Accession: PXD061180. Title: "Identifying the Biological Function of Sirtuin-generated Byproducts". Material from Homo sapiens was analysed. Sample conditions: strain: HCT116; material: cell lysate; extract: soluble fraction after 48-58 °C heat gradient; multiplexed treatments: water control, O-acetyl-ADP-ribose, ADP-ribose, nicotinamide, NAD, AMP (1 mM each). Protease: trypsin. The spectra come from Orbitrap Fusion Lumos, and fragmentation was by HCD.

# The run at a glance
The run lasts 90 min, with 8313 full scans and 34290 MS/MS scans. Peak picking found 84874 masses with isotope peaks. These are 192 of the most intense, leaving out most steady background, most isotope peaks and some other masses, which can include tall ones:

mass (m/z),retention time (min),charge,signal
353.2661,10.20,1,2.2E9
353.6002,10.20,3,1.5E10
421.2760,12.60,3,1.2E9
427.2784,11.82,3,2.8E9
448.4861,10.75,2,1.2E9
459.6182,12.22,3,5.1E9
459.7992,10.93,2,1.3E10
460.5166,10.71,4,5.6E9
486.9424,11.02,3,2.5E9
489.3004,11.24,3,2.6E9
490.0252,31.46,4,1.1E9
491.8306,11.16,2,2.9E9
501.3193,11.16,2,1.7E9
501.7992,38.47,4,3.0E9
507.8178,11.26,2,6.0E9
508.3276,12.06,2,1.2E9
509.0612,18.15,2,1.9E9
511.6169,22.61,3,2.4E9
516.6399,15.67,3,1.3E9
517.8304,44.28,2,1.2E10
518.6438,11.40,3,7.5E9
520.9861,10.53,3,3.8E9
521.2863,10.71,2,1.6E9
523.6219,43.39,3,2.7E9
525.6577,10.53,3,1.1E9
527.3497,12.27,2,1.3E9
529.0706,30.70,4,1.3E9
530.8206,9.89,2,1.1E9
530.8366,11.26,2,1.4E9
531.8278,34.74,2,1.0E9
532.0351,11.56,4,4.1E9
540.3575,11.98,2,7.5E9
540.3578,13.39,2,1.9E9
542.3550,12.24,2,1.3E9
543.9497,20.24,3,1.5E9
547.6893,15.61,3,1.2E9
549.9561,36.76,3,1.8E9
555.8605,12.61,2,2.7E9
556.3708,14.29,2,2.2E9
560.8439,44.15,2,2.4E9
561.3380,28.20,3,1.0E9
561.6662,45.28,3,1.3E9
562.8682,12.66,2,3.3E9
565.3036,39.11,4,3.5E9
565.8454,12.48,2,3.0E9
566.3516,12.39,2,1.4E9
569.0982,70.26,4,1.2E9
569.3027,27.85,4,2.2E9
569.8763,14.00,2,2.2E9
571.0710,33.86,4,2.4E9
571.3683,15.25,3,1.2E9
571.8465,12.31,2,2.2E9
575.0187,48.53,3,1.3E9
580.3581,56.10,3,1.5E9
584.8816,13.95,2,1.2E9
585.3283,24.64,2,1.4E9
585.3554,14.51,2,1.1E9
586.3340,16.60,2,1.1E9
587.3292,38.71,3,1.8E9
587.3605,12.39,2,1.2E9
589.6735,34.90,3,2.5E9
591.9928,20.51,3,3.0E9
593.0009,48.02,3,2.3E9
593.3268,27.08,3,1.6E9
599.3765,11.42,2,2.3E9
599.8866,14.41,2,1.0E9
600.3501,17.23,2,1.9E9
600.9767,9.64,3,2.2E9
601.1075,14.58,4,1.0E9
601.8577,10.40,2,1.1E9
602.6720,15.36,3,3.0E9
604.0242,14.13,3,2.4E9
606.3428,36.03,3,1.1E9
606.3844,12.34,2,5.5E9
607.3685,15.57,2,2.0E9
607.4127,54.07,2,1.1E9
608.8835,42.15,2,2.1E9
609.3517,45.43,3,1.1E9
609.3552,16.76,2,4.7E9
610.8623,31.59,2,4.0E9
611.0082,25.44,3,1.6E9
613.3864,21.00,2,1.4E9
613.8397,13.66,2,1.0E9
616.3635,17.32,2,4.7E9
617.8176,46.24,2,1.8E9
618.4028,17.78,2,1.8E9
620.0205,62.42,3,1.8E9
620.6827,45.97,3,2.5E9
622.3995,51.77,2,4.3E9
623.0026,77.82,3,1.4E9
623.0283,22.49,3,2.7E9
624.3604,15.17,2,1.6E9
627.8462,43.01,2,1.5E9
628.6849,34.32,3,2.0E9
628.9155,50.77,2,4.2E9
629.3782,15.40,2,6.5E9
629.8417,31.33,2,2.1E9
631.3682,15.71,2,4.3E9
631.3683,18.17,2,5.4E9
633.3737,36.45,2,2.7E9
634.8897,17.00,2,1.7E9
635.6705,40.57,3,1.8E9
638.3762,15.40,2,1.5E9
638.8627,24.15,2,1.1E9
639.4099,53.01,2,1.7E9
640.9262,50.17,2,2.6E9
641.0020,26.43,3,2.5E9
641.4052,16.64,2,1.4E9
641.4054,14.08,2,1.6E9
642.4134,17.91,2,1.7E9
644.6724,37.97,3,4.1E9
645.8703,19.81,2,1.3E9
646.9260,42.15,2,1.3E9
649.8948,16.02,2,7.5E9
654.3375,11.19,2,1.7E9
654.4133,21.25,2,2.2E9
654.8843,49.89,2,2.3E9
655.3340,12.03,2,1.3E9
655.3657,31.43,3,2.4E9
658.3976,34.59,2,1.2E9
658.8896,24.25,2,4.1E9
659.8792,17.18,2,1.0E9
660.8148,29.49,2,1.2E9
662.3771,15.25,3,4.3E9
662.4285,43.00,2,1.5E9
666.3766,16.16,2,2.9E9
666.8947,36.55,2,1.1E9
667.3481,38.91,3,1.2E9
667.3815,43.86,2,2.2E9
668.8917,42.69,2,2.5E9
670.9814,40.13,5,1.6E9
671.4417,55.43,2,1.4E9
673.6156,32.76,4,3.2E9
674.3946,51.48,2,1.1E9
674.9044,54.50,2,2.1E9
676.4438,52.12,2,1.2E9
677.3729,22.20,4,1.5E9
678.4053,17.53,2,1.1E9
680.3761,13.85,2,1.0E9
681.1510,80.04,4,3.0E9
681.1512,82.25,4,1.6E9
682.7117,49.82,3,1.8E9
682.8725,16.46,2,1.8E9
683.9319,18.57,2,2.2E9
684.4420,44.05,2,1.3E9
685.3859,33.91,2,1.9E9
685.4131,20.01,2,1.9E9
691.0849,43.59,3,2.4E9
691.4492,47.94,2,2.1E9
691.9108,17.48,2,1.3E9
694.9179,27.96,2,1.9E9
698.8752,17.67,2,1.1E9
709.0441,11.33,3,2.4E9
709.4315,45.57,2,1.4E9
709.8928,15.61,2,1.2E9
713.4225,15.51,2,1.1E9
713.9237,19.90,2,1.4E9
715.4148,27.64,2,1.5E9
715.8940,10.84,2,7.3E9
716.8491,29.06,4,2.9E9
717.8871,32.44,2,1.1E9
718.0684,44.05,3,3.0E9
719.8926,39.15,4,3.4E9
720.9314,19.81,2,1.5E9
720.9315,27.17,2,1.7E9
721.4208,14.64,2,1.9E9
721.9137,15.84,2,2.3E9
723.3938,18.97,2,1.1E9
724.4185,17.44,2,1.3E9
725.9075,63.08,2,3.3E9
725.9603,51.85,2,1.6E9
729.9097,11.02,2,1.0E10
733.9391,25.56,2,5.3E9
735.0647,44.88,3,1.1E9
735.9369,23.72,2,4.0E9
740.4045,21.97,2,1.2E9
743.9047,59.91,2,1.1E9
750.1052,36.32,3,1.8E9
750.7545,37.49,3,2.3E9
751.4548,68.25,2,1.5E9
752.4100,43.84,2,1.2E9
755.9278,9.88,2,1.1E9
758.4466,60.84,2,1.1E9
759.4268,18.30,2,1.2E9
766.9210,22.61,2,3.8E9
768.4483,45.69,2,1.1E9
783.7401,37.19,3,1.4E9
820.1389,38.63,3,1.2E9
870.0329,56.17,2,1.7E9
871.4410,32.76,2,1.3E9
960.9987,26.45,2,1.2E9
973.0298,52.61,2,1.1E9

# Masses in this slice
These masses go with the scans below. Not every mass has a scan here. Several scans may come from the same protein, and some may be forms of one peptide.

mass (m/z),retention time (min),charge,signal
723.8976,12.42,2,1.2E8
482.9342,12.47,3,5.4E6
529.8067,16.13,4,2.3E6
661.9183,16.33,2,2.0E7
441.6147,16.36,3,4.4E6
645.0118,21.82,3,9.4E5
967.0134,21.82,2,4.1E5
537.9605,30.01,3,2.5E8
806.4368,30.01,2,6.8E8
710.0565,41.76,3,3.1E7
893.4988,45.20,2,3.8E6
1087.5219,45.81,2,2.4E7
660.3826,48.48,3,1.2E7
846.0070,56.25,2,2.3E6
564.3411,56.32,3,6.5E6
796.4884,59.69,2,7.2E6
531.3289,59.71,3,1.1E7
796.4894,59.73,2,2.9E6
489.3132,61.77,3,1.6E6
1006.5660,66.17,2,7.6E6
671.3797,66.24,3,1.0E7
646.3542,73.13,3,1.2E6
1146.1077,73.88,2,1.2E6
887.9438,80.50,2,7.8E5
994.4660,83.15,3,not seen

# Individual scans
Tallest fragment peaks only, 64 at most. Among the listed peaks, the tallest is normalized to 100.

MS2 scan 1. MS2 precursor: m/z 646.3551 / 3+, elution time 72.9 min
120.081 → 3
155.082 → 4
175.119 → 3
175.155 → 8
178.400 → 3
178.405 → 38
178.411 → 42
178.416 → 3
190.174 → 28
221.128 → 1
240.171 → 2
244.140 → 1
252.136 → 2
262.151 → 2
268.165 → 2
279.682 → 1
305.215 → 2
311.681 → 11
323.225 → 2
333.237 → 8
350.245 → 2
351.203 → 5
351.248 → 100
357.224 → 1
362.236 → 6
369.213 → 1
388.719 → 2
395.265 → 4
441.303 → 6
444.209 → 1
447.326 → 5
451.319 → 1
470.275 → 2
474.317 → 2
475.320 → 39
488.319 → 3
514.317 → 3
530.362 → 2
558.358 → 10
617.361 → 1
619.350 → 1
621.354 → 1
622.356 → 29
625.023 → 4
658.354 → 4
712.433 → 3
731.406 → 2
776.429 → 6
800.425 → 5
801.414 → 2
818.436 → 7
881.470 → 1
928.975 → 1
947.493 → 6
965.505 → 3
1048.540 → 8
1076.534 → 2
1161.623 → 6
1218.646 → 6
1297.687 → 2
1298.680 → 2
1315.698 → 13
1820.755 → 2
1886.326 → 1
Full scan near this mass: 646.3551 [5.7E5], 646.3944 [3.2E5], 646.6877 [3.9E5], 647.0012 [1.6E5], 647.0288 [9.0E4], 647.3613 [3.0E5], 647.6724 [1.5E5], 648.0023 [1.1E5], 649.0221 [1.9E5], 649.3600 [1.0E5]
Best candidate: none found

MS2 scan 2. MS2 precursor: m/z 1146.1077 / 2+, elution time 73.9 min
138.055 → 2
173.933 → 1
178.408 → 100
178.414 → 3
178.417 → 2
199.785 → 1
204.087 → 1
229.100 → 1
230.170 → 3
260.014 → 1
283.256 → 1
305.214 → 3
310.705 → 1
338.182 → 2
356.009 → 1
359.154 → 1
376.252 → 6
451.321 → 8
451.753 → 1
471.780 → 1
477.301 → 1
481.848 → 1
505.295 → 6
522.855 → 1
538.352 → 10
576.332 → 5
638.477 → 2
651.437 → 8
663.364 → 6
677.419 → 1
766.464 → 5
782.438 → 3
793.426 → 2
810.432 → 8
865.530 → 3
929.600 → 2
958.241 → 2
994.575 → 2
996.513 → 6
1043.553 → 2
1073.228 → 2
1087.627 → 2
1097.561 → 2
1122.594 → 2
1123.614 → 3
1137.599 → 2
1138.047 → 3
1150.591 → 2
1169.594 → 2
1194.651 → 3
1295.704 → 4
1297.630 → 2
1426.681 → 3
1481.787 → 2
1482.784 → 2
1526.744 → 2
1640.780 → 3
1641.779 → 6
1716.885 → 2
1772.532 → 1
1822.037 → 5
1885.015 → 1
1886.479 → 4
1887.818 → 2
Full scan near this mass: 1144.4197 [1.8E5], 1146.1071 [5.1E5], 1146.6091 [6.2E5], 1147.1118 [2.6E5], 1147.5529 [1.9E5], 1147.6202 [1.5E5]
Best candidate: (+304.21)-AEASFWTAEEVDLSK(+304.21), very strong
Marked peaks:
- 305.21: intact tag
- 376.25: b1+
- 451.32: y1+
- 477.30: a2+
- 505.30: b2+
- 538.35: y2+
- 576.33: b3+
- 651.44: y3+
- 663.36: b4+
- 766.46: y4+
- 782.44: a5+
- 810.43: b5+
- 865.53: y5+
- 994.58: y6+
- 996.51: b6+
- 1097.56: b7+
- 1123.61: y7+
- 1137.60: p-NH3++
- 1150.59: b8-H2O+
- 1194.65: y8+
- 1295.70: y9+
- 1297.63: b9+
- 1426.68: b10+
- 1481.79: y10+
- 1482.78: y10+ isotope
- 1640.78: b12+
- 1641.78: b12+ isotope

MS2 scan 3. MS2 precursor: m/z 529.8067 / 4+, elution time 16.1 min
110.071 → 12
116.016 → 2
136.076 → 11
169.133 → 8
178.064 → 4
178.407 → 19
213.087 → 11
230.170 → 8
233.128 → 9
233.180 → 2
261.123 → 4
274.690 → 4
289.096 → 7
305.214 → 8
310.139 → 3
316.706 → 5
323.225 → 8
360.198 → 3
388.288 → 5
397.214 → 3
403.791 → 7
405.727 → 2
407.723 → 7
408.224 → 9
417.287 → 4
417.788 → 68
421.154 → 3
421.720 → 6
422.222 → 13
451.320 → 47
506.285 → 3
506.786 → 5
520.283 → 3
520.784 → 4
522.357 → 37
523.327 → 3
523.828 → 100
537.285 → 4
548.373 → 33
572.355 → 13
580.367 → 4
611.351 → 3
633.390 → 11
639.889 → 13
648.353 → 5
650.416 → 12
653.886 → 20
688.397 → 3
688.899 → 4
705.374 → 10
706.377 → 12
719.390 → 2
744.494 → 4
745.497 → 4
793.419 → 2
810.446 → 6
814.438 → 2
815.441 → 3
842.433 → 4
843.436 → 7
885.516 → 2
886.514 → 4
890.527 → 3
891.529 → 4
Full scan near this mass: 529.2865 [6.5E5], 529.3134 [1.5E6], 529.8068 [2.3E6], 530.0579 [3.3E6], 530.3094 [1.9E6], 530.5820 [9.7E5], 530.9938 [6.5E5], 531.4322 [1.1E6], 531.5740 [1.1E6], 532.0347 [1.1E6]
Best candidate: (+304.21)-PK(+304.21)PDPYC(+57.02)QAK(+304.21), very strong
Marked peaks:
- 136.08: imm(Y)
- 213.09: int PD
- 233.13: int PY-CO
- 261.12: int PY
- 289.10: int C(+57.02)Q
- 305.21: intact tag
- 310.14: int PDP
- 397.21: y4-NH3++
- 405.73: y4++
- 417.79: b2++
- 421.15: int PYC(+57.02)
- 451.32: y1+
- 522.36: y2+
- 523.83: b4++
- 572.36: b5++
- 633.39: y3-NH3+
- 650.42: y3+
- 653.89: b6++
- 793.42: y4-NH3+
- 810.45: y4+

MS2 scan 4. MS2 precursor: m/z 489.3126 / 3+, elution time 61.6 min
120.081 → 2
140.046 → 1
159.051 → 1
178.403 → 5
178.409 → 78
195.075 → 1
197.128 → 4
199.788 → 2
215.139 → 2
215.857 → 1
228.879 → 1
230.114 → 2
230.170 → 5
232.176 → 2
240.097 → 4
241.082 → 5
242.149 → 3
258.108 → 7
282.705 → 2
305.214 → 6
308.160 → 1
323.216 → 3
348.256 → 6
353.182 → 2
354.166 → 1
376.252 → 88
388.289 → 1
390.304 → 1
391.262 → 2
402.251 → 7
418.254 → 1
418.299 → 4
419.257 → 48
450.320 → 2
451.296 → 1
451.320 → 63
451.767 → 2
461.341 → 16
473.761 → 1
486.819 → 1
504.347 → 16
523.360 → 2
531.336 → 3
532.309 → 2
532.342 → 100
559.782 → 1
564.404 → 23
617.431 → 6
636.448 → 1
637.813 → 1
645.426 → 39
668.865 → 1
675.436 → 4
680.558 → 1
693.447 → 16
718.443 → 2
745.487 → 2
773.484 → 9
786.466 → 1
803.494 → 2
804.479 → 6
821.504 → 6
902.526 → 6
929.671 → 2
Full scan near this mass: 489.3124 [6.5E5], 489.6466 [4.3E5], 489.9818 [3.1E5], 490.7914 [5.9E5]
Best candidate: (+304.21)-NLLQELK(+304.21), very strong
Marked peaks:
- 230.11: int QE-CO
- 240.10: int QE-H2O
- 242.15: int LQ
- 258.11: int QE
- 282.71: y2++
- 305.21: intact tag
- 391.26: a1+
- 402.25: y4-H2O++
- 419.26: b1+
- 451.32: y1+
- 504.35: a2+
- 532.34: b2+
- 564.40: y2+
- 617.43: a3+
- 645.43: b3+
- 675.44: y3-H2O+
- 693.45: y3+
- 745.49: a4+
- 773.48: b4+
- 803.49: y4-H2O+
- 804.48: y4-NH3+
- 821.50: y4+
- 902.53: b5+

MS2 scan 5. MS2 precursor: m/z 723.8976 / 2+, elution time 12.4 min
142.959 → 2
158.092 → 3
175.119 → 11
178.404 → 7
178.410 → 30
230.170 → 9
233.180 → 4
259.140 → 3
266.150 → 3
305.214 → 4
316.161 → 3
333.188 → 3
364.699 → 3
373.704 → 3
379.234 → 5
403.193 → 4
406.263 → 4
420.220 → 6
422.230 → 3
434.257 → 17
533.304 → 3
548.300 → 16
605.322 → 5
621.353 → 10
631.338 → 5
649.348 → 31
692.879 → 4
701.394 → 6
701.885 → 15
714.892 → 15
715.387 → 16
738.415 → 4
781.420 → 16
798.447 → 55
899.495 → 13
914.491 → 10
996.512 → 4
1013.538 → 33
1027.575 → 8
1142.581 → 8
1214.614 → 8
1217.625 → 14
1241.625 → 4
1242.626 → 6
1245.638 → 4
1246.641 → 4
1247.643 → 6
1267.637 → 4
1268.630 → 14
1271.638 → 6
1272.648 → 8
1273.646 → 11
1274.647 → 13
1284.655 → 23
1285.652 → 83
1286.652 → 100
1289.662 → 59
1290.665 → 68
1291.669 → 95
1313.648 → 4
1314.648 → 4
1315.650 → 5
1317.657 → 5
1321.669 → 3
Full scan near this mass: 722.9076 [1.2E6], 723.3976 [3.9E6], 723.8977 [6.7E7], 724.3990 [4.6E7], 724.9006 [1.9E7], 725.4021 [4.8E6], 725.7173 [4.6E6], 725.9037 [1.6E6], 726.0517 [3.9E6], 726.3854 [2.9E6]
Best candidate: (+304.21)-ENTPPALSGTR, very strong
Marked peaks:
- 158.09: y1-NH3+
- 175.12: y1+
- 259.14: y2-NH3+
- 266.15: int PPA
- 305.21: intact tag
- 316.16: y3-NH3+
- 333.19: y3+
- 379.23: int PPAL
- 403.19: y4-NH3+
- 406.26: a1+
- 420.22: y4+
- 434.26: b1+
- 533.30: y5+
- 548.30: b2+
- 621.35: a3+
- 631.34: b3-H2O+
- 649.35: b3+
- 701.39: y7+
- 714.89: p-H2O++
- 715.39: p-NH3++
- 781.42: y8-NH3+
- 798.45: y8+
- 899.50: y9+
- 914.49: b6+
- 996.51: y10-NH3+
- 1013.54: y10+
- 1027.58: b7+

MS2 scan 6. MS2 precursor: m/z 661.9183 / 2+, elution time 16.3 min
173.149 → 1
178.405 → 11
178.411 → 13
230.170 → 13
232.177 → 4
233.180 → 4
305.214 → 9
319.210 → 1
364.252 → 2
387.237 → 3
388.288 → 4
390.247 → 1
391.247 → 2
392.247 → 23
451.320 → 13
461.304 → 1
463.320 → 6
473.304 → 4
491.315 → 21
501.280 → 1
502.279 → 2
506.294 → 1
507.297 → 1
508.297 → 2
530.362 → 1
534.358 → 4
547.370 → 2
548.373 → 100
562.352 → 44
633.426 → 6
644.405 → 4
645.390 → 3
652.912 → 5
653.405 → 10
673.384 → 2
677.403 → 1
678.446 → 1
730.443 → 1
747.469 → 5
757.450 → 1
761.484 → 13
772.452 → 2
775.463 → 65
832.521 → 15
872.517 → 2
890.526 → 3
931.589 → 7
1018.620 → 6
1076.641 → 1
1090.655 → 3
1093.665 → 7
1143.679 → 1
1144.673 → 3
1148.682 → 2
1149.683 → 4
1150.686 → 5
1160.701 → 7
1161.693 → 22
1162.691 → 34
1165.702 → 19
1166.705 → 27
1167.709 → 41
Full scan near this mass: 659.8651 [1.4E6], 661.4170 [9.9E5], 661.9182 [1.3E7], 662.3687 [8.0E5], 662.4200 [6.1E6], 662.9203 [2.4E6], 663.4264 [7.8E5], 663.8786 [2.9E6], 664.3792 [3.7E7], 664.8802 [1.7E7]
Best candidate: (+304.21)-SVAVNPK(+304.21), very strong
Marked peaks:
- 305.21: intact tag
- 364.25: a1+
- 392.25: b1+
- 451.32: y1+
- 463.32: a2+
- 473.30: b2-H2O+
- 491.32: b2+
- 530.36: y2-H2O+
- 534.36: a3+
- 548.37: y2+
- 562.35: b3+
- 644.41: y3-H2O+
- 645.39: y3-NH3+
- 652.91: p-H2O++
- 653.41: p-NH3++
- 747.47: a5+
- 757.45: b5-H2O+
- 761.48: y4+
- 775.46: b5+
- 832.52: y5+
- 872.52: b6+
- 931.59: y6+

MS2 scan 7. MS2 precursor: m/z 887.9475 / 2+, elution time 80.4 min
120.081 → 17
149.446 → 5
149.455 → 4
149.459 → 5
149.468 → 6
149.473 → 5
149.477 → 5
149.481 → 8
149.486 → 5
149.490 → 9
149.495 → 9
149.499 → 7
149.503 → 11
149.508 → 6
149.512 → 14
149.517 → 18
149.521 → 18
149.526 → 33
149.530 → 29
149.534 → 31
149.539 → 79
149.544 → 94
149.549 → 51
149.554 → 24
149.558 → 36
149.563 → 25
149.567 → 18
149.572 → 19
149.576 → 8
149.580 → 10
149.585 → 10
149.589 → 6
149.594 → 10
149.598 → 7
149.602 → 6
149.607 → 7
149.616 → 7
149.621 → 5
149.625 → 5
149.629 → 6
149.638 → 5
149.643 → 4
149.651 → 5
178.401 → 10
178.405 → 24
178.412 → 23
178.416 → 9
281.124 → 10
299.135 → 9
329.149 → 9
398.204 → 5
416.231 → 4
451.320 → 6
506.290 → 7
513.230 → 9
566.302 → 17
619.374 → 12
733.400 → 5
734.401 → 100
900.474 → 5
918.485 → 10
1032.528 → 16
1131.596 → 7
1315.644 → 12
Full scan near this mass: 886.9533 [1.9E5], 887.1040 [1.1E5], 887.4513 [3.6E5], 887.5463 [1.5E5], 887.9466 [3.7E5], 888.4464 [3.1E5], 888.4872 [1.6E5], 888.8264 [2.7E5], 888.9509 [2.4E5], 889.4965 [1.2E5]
Best candidate: (+304.21)-SNLDPSNVDSLFY, very strong
Marked peaks:
- 120.08: imm(F)
- 329.15: y2+
- 506.29: b2+
- 619.37: b3+
- 734.40: b4+
- 900.47: b6-H2O+
- 918.49: b6+
- 1032.53: b7+
- 1131.60: b8+
- 1315.64: b10-H2O+

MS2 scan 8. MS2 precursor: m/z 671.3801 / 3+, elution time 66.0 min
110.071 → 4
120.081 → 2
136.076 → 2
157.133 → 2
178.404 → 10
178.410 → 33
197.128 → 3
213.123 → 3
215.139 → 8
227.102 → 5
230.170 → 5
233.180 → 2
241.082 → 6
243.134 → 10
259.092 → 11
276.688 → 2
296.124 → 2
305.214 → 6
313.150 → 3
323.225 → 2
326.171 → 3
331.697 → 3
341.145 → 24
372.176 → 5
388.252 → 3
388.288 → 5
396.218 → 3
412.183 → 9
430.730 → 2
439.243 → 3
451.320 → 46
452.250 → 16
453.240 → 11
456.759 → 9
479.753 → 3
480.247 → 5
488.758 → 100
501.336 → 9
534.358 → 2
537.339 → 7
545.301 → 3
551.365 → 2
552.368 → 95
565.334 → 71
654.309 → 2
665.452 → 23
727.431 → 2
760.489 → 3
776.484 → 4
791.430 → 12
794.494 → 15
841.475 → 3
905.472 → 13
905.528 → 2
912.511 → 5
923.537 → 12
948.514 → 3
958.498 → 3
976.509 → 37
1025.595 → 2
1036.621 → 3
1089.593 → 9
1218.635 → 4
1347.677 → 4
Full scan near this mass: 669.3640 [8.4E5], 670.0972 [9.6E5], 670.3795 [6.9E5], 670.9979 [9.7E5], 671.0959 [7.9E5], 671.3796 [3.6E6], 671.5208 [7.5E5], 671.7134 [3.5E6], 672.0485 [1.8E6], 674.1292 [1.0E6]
Best candidate: (+304.21)-M(+15.99)IPENALEEITK(+304.21), very strong
Marked peaks:
- 197.13: int IT-H2O
- 215.14: int IT
- 227.10: int PE
- 241.08: int EE-H2O
- 243.13: int LE
- 259.09: int EE
- 276.69: y2++
- 305.21: intact tag
- 341.15: int PEN
- 372.18: int LEE
- 412.18: int PENA
- 451.32: y1+
- 452.25: b1+
- 501.34: b2-CH4SO+
- 534.36: y2-H2O+
- 537.34: a2+
- 552.37: y2+
- 565.33: b2+
- 654.31: int PENALE
- 665.45: y3+
- 727.43: b4-CH4SO+
- 776.48: y4-H2O+
- 791.43: b4+
- 794.49: y4+
- 841.48: b5-CH4SO+
- 905.47: b5+
- 905.53: y5-H2O+
- 912.51: b6-CH4SO+
- 923.54: y5+
- 948.51: a6+
- 958.50: b6-H2O+
- 976.51: b6+
- 1025.60: b7-CH4SO+
- 1036.62: y6+
- 1089.59: b7+
- 1218.64: b8+
- 1347.68: b9+

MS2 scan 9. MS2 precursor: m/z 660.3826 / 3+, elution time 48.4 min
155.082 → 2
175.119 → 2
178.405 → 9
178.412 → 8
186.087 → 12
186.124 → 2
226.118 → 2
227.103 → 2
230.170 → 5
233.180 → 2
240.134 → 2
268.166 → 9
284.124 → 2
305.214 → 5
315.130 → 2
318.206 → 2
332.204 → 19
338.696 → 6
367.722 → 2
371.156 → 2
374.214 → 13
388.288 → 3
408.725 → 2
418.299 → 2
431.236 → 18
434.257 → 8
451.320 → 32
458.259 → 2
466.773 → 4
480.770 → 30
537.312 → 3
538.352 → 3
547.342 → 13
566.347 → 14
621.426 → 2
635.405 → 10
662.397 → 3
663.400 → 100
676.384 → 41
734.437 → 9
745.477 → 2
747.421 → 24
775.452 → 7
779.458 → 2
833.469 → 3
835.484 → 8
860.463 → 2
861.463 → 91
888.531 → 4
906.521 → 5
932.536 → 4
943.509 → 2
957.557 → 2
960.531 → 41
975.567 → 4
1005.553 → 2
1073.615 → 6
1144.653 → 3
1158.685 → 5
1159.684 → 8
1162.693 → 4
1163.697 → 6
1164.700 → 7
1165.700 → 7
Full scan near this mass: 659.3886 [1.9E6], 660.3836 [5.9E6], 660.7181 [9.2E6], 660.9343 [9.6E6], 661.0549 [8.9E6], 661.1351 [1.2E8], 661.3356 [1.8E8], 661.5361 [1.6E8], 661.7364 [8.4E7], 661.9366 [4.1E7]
Best candidate: (+304.21)-ELEANVLATAPDK(+304.21), very strong
Marked peaks:
- 186.09: int AN
- 284.12: int APD
- 305.21: intact tag
- 315.13: int EAN
- 332.20: y3++
- 367.72: y4++
- 434.26: b1+
- 451.32: y1+
- 547.34: b2+
- 566.35: y2+
- 663.40: y3+
- 676.38: b3+
- 734.44: y4+
- 747.42: b4+
- 833.47: a5+
- 835.48: y5+
- 861.46: b5+
- 906.52: y6+
- 932.54: a6+
- 943.51: b6-NH3+
- 960.53: b6+
- 1073.62: b7+
- 1144.65: b8+

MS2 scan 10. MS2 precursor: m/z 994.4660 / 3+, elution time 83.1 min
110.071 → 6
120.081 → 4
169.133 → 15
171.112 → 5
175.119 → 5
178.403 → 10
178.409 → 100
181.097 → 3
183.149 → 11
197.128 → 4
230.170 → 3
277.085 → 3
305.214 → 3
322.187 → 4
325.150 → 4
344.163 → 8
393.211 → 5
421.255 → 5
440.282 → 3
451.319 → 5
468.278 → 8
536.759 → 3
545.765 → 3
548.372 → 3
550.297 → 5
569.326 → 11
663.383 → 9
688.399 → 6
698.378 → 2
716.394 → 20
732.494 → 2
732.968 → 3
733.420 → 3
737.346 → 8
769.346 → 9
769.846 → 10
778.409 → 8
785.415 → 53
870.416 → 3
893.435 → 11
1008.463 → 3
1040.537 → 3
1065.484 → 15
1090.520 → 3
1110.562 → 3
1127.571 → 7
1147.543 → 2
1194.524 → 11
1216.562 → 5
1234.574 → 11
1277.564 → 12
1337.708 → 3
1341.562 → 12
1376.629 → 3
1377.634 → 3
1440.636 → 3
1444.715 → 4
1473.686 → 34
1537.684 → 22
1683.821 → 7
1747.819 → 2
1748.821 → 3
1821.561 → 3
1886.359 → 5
Best candidate: (+304.21)-YTFC(+57.02)P(+15.99)TGSPIPVM(+15.99)EGDDDIEVFR, moderate
Marked peaks:
- 120.08: imm(F)
- 175.12: y1+
- 305.21: intact tag
- 322.19: y2+
- 344.16: int PVM(+15.99)
- 421.26: y3+
- 440.28: a1+
- 468.28: b1+
- 550.30: y4+
- 569.33: b2+
- 663.38: y5+
- 688.40: a3+
- 698.38: b3-H2O+
- 716.39: b3+
- 737.35: y13-CH4SO++
- 769.35: y13++
- 769.85: y13++ isotope
- 778.41: y6+
- 893.44: y7+
- 1008.46: y8+
- 1065.48: y9+
- 1090.52: b6+
- 1147.54: b7+
- 1194.52: y10+
- 1216.56: b8-H2O+
- 1234.57: b8+
- 1277.56: y11-CH4SO+
- 1341.56: y11+
- 1376.63: y12-CH4SO+
- 1377.63: y12-CH4SO+ isotope
- 1440.64: y12+
- 1444.72: b10+
- 1473.69: y13-CH4SO+
- 1537.68: y13+
- 1683.82: y15-CH4SO+
- 1747.82: y15+
- 1748.82: y15+ isotope

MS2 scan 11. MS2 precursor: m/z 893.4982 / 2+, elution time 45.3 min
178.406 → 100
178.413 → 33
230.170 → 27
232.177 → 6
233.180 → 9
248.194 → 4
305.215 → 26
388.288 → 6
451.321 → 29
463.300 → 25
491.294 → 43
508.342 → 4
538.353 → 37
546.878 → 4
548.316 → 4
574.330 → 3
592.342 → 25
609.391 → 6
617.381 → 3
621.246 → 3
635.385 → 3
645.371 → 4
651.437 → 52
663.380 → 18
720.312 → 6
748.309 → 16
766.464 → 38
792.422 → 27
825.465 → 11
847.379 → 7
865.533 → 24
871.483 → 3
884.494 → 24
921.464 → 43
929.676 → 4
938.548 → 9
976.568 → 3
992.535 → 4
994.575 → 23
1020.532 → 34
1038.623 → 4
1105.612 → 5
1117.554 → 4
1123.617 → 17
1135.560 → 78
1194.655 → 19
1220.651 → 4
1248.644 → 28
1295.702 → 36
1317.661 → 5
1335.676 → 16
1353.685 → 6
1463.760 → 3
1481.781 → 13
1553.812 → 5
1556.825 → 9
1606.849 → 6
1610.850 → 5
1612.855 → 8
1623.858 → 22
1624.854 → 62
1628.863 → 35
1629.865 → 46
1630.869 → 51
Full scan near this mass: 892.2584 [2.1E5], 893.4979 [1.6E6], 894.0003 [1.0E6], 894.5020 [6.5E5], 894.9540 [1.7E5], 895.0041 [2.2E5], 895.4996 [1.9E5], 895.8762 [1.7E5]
Against scan 2, this peptide measures about 505.22 Da lighter. Shared peaks include scan 2's y2+, y3+, y4+, y5+, y6+, y7+, y8+ and y9+. Moved by the same mass: that scan's b6+ to 491.29 (b1+ here), b7+ to 592.34 (b2+ here), b9+ to 792.42 (b4+ here), b10+ to 921.46 (b5+ here), b12+ to 1135.56 (b7+ here).
Best candidate: (+304.21)-WTAEEVDLSK(+304.21), very strong
Marked peaks:
- 305.22: intact tag
- 451.32: y1+
- 463.30: a1+
- 491.29: b1+
- 538.35: y2+
- 574.33: b2-H2O+
- 592.34: b2+
- 635.39: a3+
- 645.37: b3-H2O+
- 651.44: y3+
- 663.38: b3+
- 766.46: y4+
- 792.42: b4+
- 865.53: y5+
- 884.49: p-H2O++
- 921.46: b5+
- 976.57: y6-H2O+
- 992.54: a6+
- 994.58: y6+
- 1020.53: b6+
- 1105.61: y7-H2O+
- 1117.55: b7-H2O+
- 1123.62: y7+
- 1135.56: b7+
- 1194.66: y8+
- 1220.65: a8+
- 1248.64: b8+
- 1295.70: y9+
- 1317.66: b9-H2O+
- 1335.68: b9+

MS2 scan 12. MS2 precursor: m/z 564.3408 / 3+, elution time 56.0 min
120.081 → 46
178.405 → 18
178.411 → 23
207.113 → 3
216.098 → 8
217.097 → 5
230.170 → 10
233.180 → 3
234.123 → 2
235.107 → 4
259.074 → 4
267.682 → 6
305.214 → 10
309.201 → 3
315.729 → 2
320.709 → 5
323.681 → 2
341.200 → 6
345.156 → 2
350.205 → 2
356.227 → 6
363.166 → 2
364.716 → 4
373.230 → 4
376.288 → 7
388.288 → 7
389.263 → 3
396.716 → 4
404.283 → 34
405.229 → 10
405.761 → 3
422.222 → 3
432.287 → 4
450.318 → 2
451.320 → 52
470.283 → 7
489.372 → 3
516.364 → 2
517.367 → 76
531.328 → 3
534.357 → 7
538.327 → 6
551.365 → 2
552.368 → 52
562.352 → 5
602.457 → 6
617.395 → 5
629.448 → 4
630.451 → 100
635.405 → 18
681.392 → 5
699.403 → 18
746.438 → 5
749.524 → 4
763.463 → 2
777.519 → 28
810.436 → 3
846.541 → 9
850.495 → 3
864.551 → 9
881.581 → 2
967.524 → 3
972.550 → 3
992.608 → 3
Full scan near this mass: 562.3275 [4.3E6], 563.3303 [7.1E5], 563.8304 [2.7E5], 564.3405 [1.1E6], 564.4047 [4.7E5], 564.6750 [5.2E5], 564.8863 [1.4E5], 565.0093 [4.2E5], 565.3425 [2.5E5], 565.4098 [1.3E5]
Best candidate: (+304.21)-VLIFSQM(+15.99)TK(+304.21), very strong
Marked peaks:
- 120.08: imm(F)
- 207.11: int FS-CO
- 216.10: int SQ
- 217.10: int FS-H2O
- 235.11: int FS
- 267.68: y2-H2O++
- 305.21: intact tag
- 341.20: y3-H2O++
- 345.16: int FSQ-H2O
- 350.21: y3++
- 363.17: int FSQ
- 376.29: a1+
- 404.28: b1+
- 405.23: y4-H2O++
- 451.32: y1+
- 489.37: a2+
- 517.37: b2+
- 534.36: y2-H2O+
- 552.37: y2+
- 602.46: a3+
- 630.45: b3+
- 635.41: y3-CH4SO+
- 681.39: y3-H2O+
- 699.40: y3+
- 749.52: a4+
- 763.46: y4-CH4SO+
- 777.52: b4+
- 810.44: y4-NH3+
- 846.54: b5-H2O+
- 850.50: y5-CH4SO+
- 864.55: b5+
- 992.61: b6+

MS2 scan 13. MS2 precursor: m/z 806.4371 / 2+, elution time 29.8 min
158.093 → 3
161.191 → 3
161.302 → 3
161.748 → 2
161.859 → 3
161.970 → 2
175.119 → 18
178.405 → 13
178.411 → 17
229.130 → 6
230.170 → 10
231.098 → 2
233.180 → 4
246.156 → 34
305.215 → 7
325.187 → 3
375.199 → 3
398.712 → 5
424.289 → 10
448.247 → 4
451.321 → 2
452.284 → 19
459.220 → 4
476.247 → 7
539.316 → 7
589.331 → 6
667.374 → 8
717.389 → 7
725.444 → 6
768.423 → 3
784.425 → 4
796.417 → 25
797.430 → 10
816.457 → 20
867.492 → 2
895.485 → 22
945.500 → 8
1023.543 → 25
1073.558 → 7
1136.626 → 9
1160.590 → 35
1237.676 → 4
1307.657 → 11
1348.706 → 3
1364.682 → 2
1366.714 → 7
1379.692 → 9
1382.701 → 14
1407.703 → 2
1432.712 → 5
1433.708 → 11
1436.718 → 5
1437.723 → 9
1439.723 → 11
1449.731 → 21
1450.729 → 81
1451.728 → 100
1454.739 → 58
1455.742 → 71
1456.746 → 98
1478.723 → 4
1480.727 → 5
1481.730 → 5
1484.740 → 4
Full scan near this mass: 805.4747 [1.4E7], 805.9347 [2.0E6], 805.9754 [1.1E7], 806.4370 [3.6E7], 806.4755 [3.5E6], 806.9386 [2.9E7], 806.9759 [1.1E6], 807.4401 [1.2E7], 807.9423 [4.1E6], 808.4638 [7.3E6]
Best candidate: (+304.21)-FSQEVQITEAR, very strong
Marked peaks:
- 158.09: y1-NH3+
- 175.12: y1+
- 229.13: y2-NH3+
- 246.16: y2+
- 305.22: intact tag
- 375.20: y3+
- 424.29: a1+
- 452.28: b1+
- 459.22: y4-NH3+
- 476.25: y4+
- 539.32: b2+
- 589.33: y5+
- 667.37: b3+
- 717.39: y6+
- 768.42: a4+
- 796.42: b4+
- 797.43: p-H2O++
- 816.46: y7+
- 867.49: a5+
- 895.49: b5+
- 945.50: y8+
- 1023.54: b6+
- 1073.56: y9+
- 1136.63: b7+
- 1160.59: y10+
- 1237.68: b8+
- 1348.71: b9-H2O+
- 1366.71: b9+

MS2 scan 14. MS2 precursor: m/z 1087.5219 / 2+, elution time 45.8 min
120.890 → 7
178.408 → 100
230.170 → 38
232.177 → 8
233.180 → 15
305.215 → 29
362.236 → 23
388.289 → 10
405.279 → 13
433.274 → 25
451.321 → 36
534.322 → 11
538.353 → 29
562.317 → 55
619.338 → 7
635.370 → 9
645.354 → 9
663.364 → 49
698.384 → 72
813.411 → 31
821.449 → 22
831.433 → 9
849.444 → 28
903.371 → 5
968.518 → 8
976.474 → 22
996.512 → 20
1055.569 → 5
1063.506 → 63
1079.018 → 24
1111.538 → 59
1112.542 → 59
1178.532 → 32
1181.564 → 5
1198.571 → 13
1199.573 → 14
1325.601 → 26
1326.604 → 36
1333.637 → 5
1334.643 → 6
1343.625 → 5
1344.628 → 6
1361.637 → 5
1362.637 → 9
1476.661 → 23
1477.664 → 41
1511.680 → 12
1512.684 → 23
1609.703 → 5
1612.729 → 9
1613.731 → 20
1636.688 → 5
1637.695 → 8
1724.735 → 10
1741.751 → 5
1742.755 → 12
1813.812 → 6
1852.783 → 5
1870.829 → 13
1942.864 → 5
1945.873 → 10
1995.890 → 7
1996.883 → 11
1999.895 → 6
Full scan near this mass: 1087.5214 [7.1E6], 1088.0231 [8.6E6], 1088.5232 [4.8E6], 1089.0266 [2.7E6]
Best candidate: (+304.21)-GAETWFDSYDC(+57.02)SK(+304.21), very strong
Marked peaks:
- 305.22: intact tag
- 362.24: b1+
- 405.28: a2+
- 433.27: b2+
- 451.32: y1+
- 534.32: a3+
- 538.35: y2+
- 562.32: b3+
- 635.37: a4+
- 645.35: b4-H2O+
- 663.36: b4+
- 698.38: y3+
- 813.41: y4+
- 821.45: a5+
- 831.43: b5-H2O+
- 849.44: b5+
- 968.52: a6+
- 976.47: y5+
- 996.51: b6+
- 1063.51: y6+
- 1079.02: p-NH3++
- 1111.54: b7+
- 1112.54: b7+ isotope
- 1178.53: y7+
- 1198.57: b8+
- 1199.57: b8+ isotope
- 1325.60: y8+
- 1326.60: y8+ isotope
- 1333.64: a9+
- 1334.64: a9+ isotope
- 1343.63: b9-H2O+
- 1344.63: b9-H2O+ isotope
- 1361.64: b9+
- 1476.66: b10+
- 1511.68: y9+
- 1612.73: y10+
- 1636.69: b11+
- 1637.70: b11+ isotope
- 1724.74: y11-NH3+

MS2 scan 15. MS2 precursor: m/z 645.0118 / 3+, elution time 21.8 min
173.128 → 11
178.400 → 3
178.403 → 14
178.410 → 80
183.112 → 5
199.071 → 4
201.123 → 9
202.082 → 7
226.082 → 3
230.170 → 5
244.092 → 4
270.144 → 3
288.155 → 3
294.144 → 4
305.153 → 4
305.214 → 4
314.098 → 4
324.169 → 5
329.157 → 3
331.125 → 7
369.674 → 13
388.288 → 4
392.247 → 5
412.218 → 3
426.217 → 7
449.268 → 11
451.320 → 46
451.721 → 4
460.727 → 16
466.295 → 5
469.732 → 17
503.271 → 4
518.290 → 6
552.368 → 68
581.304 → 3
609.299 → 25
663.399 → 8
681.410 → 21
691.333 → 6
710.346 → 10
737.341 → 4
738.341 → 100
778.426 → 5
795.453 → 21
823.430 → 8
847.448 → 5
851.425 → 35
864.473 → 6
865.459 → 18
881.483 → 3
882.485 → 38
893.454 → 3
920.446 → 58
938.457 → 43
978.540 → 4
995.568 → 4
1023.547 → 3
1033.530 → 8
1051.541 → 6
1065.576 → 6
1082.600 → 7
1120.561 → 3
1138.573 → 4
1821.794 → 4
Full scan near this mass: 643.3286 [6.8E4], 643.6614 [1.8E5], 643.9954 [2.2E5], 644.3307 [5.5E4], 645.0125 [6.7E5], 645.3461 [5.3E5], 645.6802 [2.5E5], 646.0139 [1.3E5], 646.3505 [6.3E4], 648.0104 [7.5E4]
Best candidate: (+304.21)-SGC(+57.02)EISISNETK(+304.21), very strong
Marked peaks:
- 173.13: int IS-CO
- 183.11: int IS-H2O
- 201.12: int IS
- 202.08: int SN
- 226.08: int NE-H2O
- 244.09: int NE
- 270.14: int SIS-H2O
- 288.16: int SIS
- 305.21: intact tag
- 331.13: int SNE
- 392.25: b1+
- 449.27: b2+
- 451.32: y1+
- 552.37: y2+
- 581.30: a3+
- 609.30: b3+
- 663.40: y3-H2O+
- 681.41: y3+
- 710.35: a4+
- 738.34: b4+
- 778.43: y4-NH3+
- 795.45: y4+
- 823.43: a5+
- 851.43: b5+
- 864.47: y5-H2O+
- 865.46: y5-NH3+
- 882.49: y5+
- 920.45: b6-H2O+
- 938.46: b6+
- 978.54: y6-NH3+
- 995.57: y6+
- 1023.55: a7+
- 1033.53: b7-H2O+
- 1051.54: b7+
- 1065.58: y7-NH3+
- 1082.60: y7+
- 1120.56: b8-H2O+
- 1138.57: b8+

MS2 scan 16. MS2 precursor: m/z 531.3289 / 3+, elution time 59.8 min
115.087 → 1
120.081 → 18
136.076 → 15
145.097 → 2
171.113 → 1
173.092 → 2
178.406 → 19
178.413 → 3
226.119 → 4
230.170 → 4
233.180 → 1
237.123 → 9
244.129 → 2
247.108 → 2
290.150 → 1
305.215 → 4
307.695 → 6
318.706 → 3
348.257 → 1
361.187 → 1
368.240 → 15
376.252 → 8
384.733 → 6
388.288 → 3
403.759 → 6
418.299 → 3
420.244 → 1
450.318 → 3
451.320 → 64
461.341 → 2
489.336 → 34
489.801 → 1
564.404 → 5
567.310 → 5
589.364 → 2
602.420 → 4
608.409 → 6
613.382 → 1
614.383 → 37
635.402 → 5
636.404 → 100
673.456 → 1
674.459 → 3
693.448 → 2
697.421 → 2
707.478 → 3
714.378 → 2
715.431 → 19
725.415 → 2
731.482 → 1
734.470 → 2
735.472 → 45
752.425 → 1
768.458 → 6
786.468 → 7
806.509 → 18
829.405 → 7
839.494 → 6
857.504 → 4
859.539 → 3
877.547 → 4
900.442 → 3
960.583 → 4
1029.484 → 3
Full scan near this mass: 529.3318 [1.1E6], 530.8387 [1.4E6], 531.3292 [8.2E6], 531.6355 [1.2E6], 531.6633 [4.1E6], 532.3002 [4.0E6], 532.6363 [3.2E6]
Best candidate: (+304.21)-ALFVAATYK(+304.21), very strong
Marked peaks:
- 120.08: imm(F)
- 136.08: imm(Y)
- 145.10: int AT-CO
- 171.11: int VA
- 173.09: int AT
- 226.12: int AAT-H2O
- 244.13: int AAT
- 305.22: intact tag
- 307.70: y2++
- 348.26: a1+
- 376.25: b1+
- 384.73: y4-H2O++
- 451.32: y1+
- 461.34: a2+
- 489.34: b2+
- 608.41: a3+
- 614.38: y2+
- 636.40: b3+
- 697.42: y3-H2O+
- 707.48: a4+
- 715.43: y3+
- 735.47: b4+
- 768.46: y4-H2O+
- 786.47: y4+
- 806.51: b5+
- 839.49: y5-H2O+
- 857.50: y5+
- 859.54: b6-H2O+
- 877.55: b6+
- 960.58: b7-H2O+

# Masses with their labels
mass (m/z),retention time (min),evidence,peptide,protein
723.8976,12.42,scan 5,(+304.21)-ENTPPALSGTR,RRM2
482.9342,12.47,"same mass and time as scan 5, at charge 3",(+304.21)-ENTPPALSGTR,RRM2
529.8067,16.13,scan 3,(+304.21)-PK(+304.21)PDPYC(+57.02)QAK(+304.21),CLN5
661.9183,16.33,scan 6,(+304.21)-SVAVNPK(+304.21),SMC4
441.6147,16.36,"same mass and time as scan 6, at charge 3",(+304.21)-SVAVNPK(+304.21),SMC4
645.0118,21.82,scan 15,(+304.21)-SGC(+57.02)EISISNETK(+304.21),RPN2
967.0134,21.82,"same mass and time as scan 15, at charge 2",(+304.21)-SGC(+57.02)EISISNETK(+304.21),RPN2
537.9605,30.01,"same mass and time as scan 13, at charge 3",(+304.21)-FSQEVQITEAR,RRM2
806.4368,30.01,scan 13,(+304.21)-FSQEVQITEAR,RRM2
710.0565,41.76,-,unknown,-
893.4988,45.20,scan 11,(+304.21)-WTAEEVDLSK(+304.21),RRM2 (or a close relative)
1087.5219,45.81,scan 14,(+304.21)-GAETWFDSYDC(+57.02)SK(+304.21),CLN5
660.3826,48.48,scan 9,(+304.21)-ELEANVLATAPDK(+304.21),SMC4
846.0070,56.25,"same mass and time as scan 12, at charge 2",(+304.21)-VLIFSQM(+15.99)TK(+304.21),CHD4 (or a close relative)
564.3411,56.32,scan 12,(+304.21)-VLIFSQM(+15.99)TK(+304.21),CHD4 (or a close relative)
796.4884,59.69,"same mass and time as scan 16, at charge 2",(+304.21)-ALFVAATYK(+304.21),RPN2
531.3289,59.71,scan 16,(+304.21)-ALFVAATYK(+304.21),RPN2
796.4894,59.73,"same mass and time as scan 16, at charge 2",(+304.21)-ALFVAATYK(+304.21),RPN2
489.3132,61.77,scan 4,(+304.21)-NLLQELK(+304.21),SMC4
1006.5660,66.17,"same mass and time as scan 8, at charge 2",(+304.21)-M(+15.99)IPENALEEITK(+304.21),NRBP1
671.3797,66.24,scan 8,(+304.21)-M(+15.99)IPENALEEITK(+304.21),NRBP1
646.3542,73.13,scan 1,unknown,-
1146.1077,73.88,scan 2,(+304.21)-AEASFWTAEEVDLSK(+304.21),RRM2
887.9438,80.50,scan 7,(+304.21)-SNLDPSNVDSLFY,RPN2
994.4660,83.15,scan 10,(+304.21)-YTFC(+57.02)P(+15.99)TGSPIPVM(+15.99)EGDDDIEVFR (uncertain),"CLN5, if the peptide is right"

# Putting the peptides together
- Scans 2, 5, 11 and 13: 4 peptides of Ribonucleoside-diphosphate reductase subunit M2 (RRM2, P31350). These scans cover residues 31-41, 97-111 and 149-159 of its 389 residues. 1 of the peptides could also come from a close relative.
- Scans 3 and 14: 2 peptides of Bis(monoacylglycero)phosphate synthase CLN5 (CLN5, O75503). These scans cover residues 64-73 and 221-233 of its 358 residues. Scan 10 may belong here too.
- Scans 4, 6 and 9: 3 peptides of Structural maintenance of chromosomes protein 4 (SMC4, Q9NTJ3). These scans cover residues 841-853, 992-998 and 1274-1280 of its 1288 residues.
- Scans 7, 15 and 16: 3 peptides of Dolichyl-diphosphooligosaccharide--protein glycosyltransferase subunit 2 (RPN2, P04844). These scans cover residues 77-89, 98-109 and 209-217 of its 631 residues.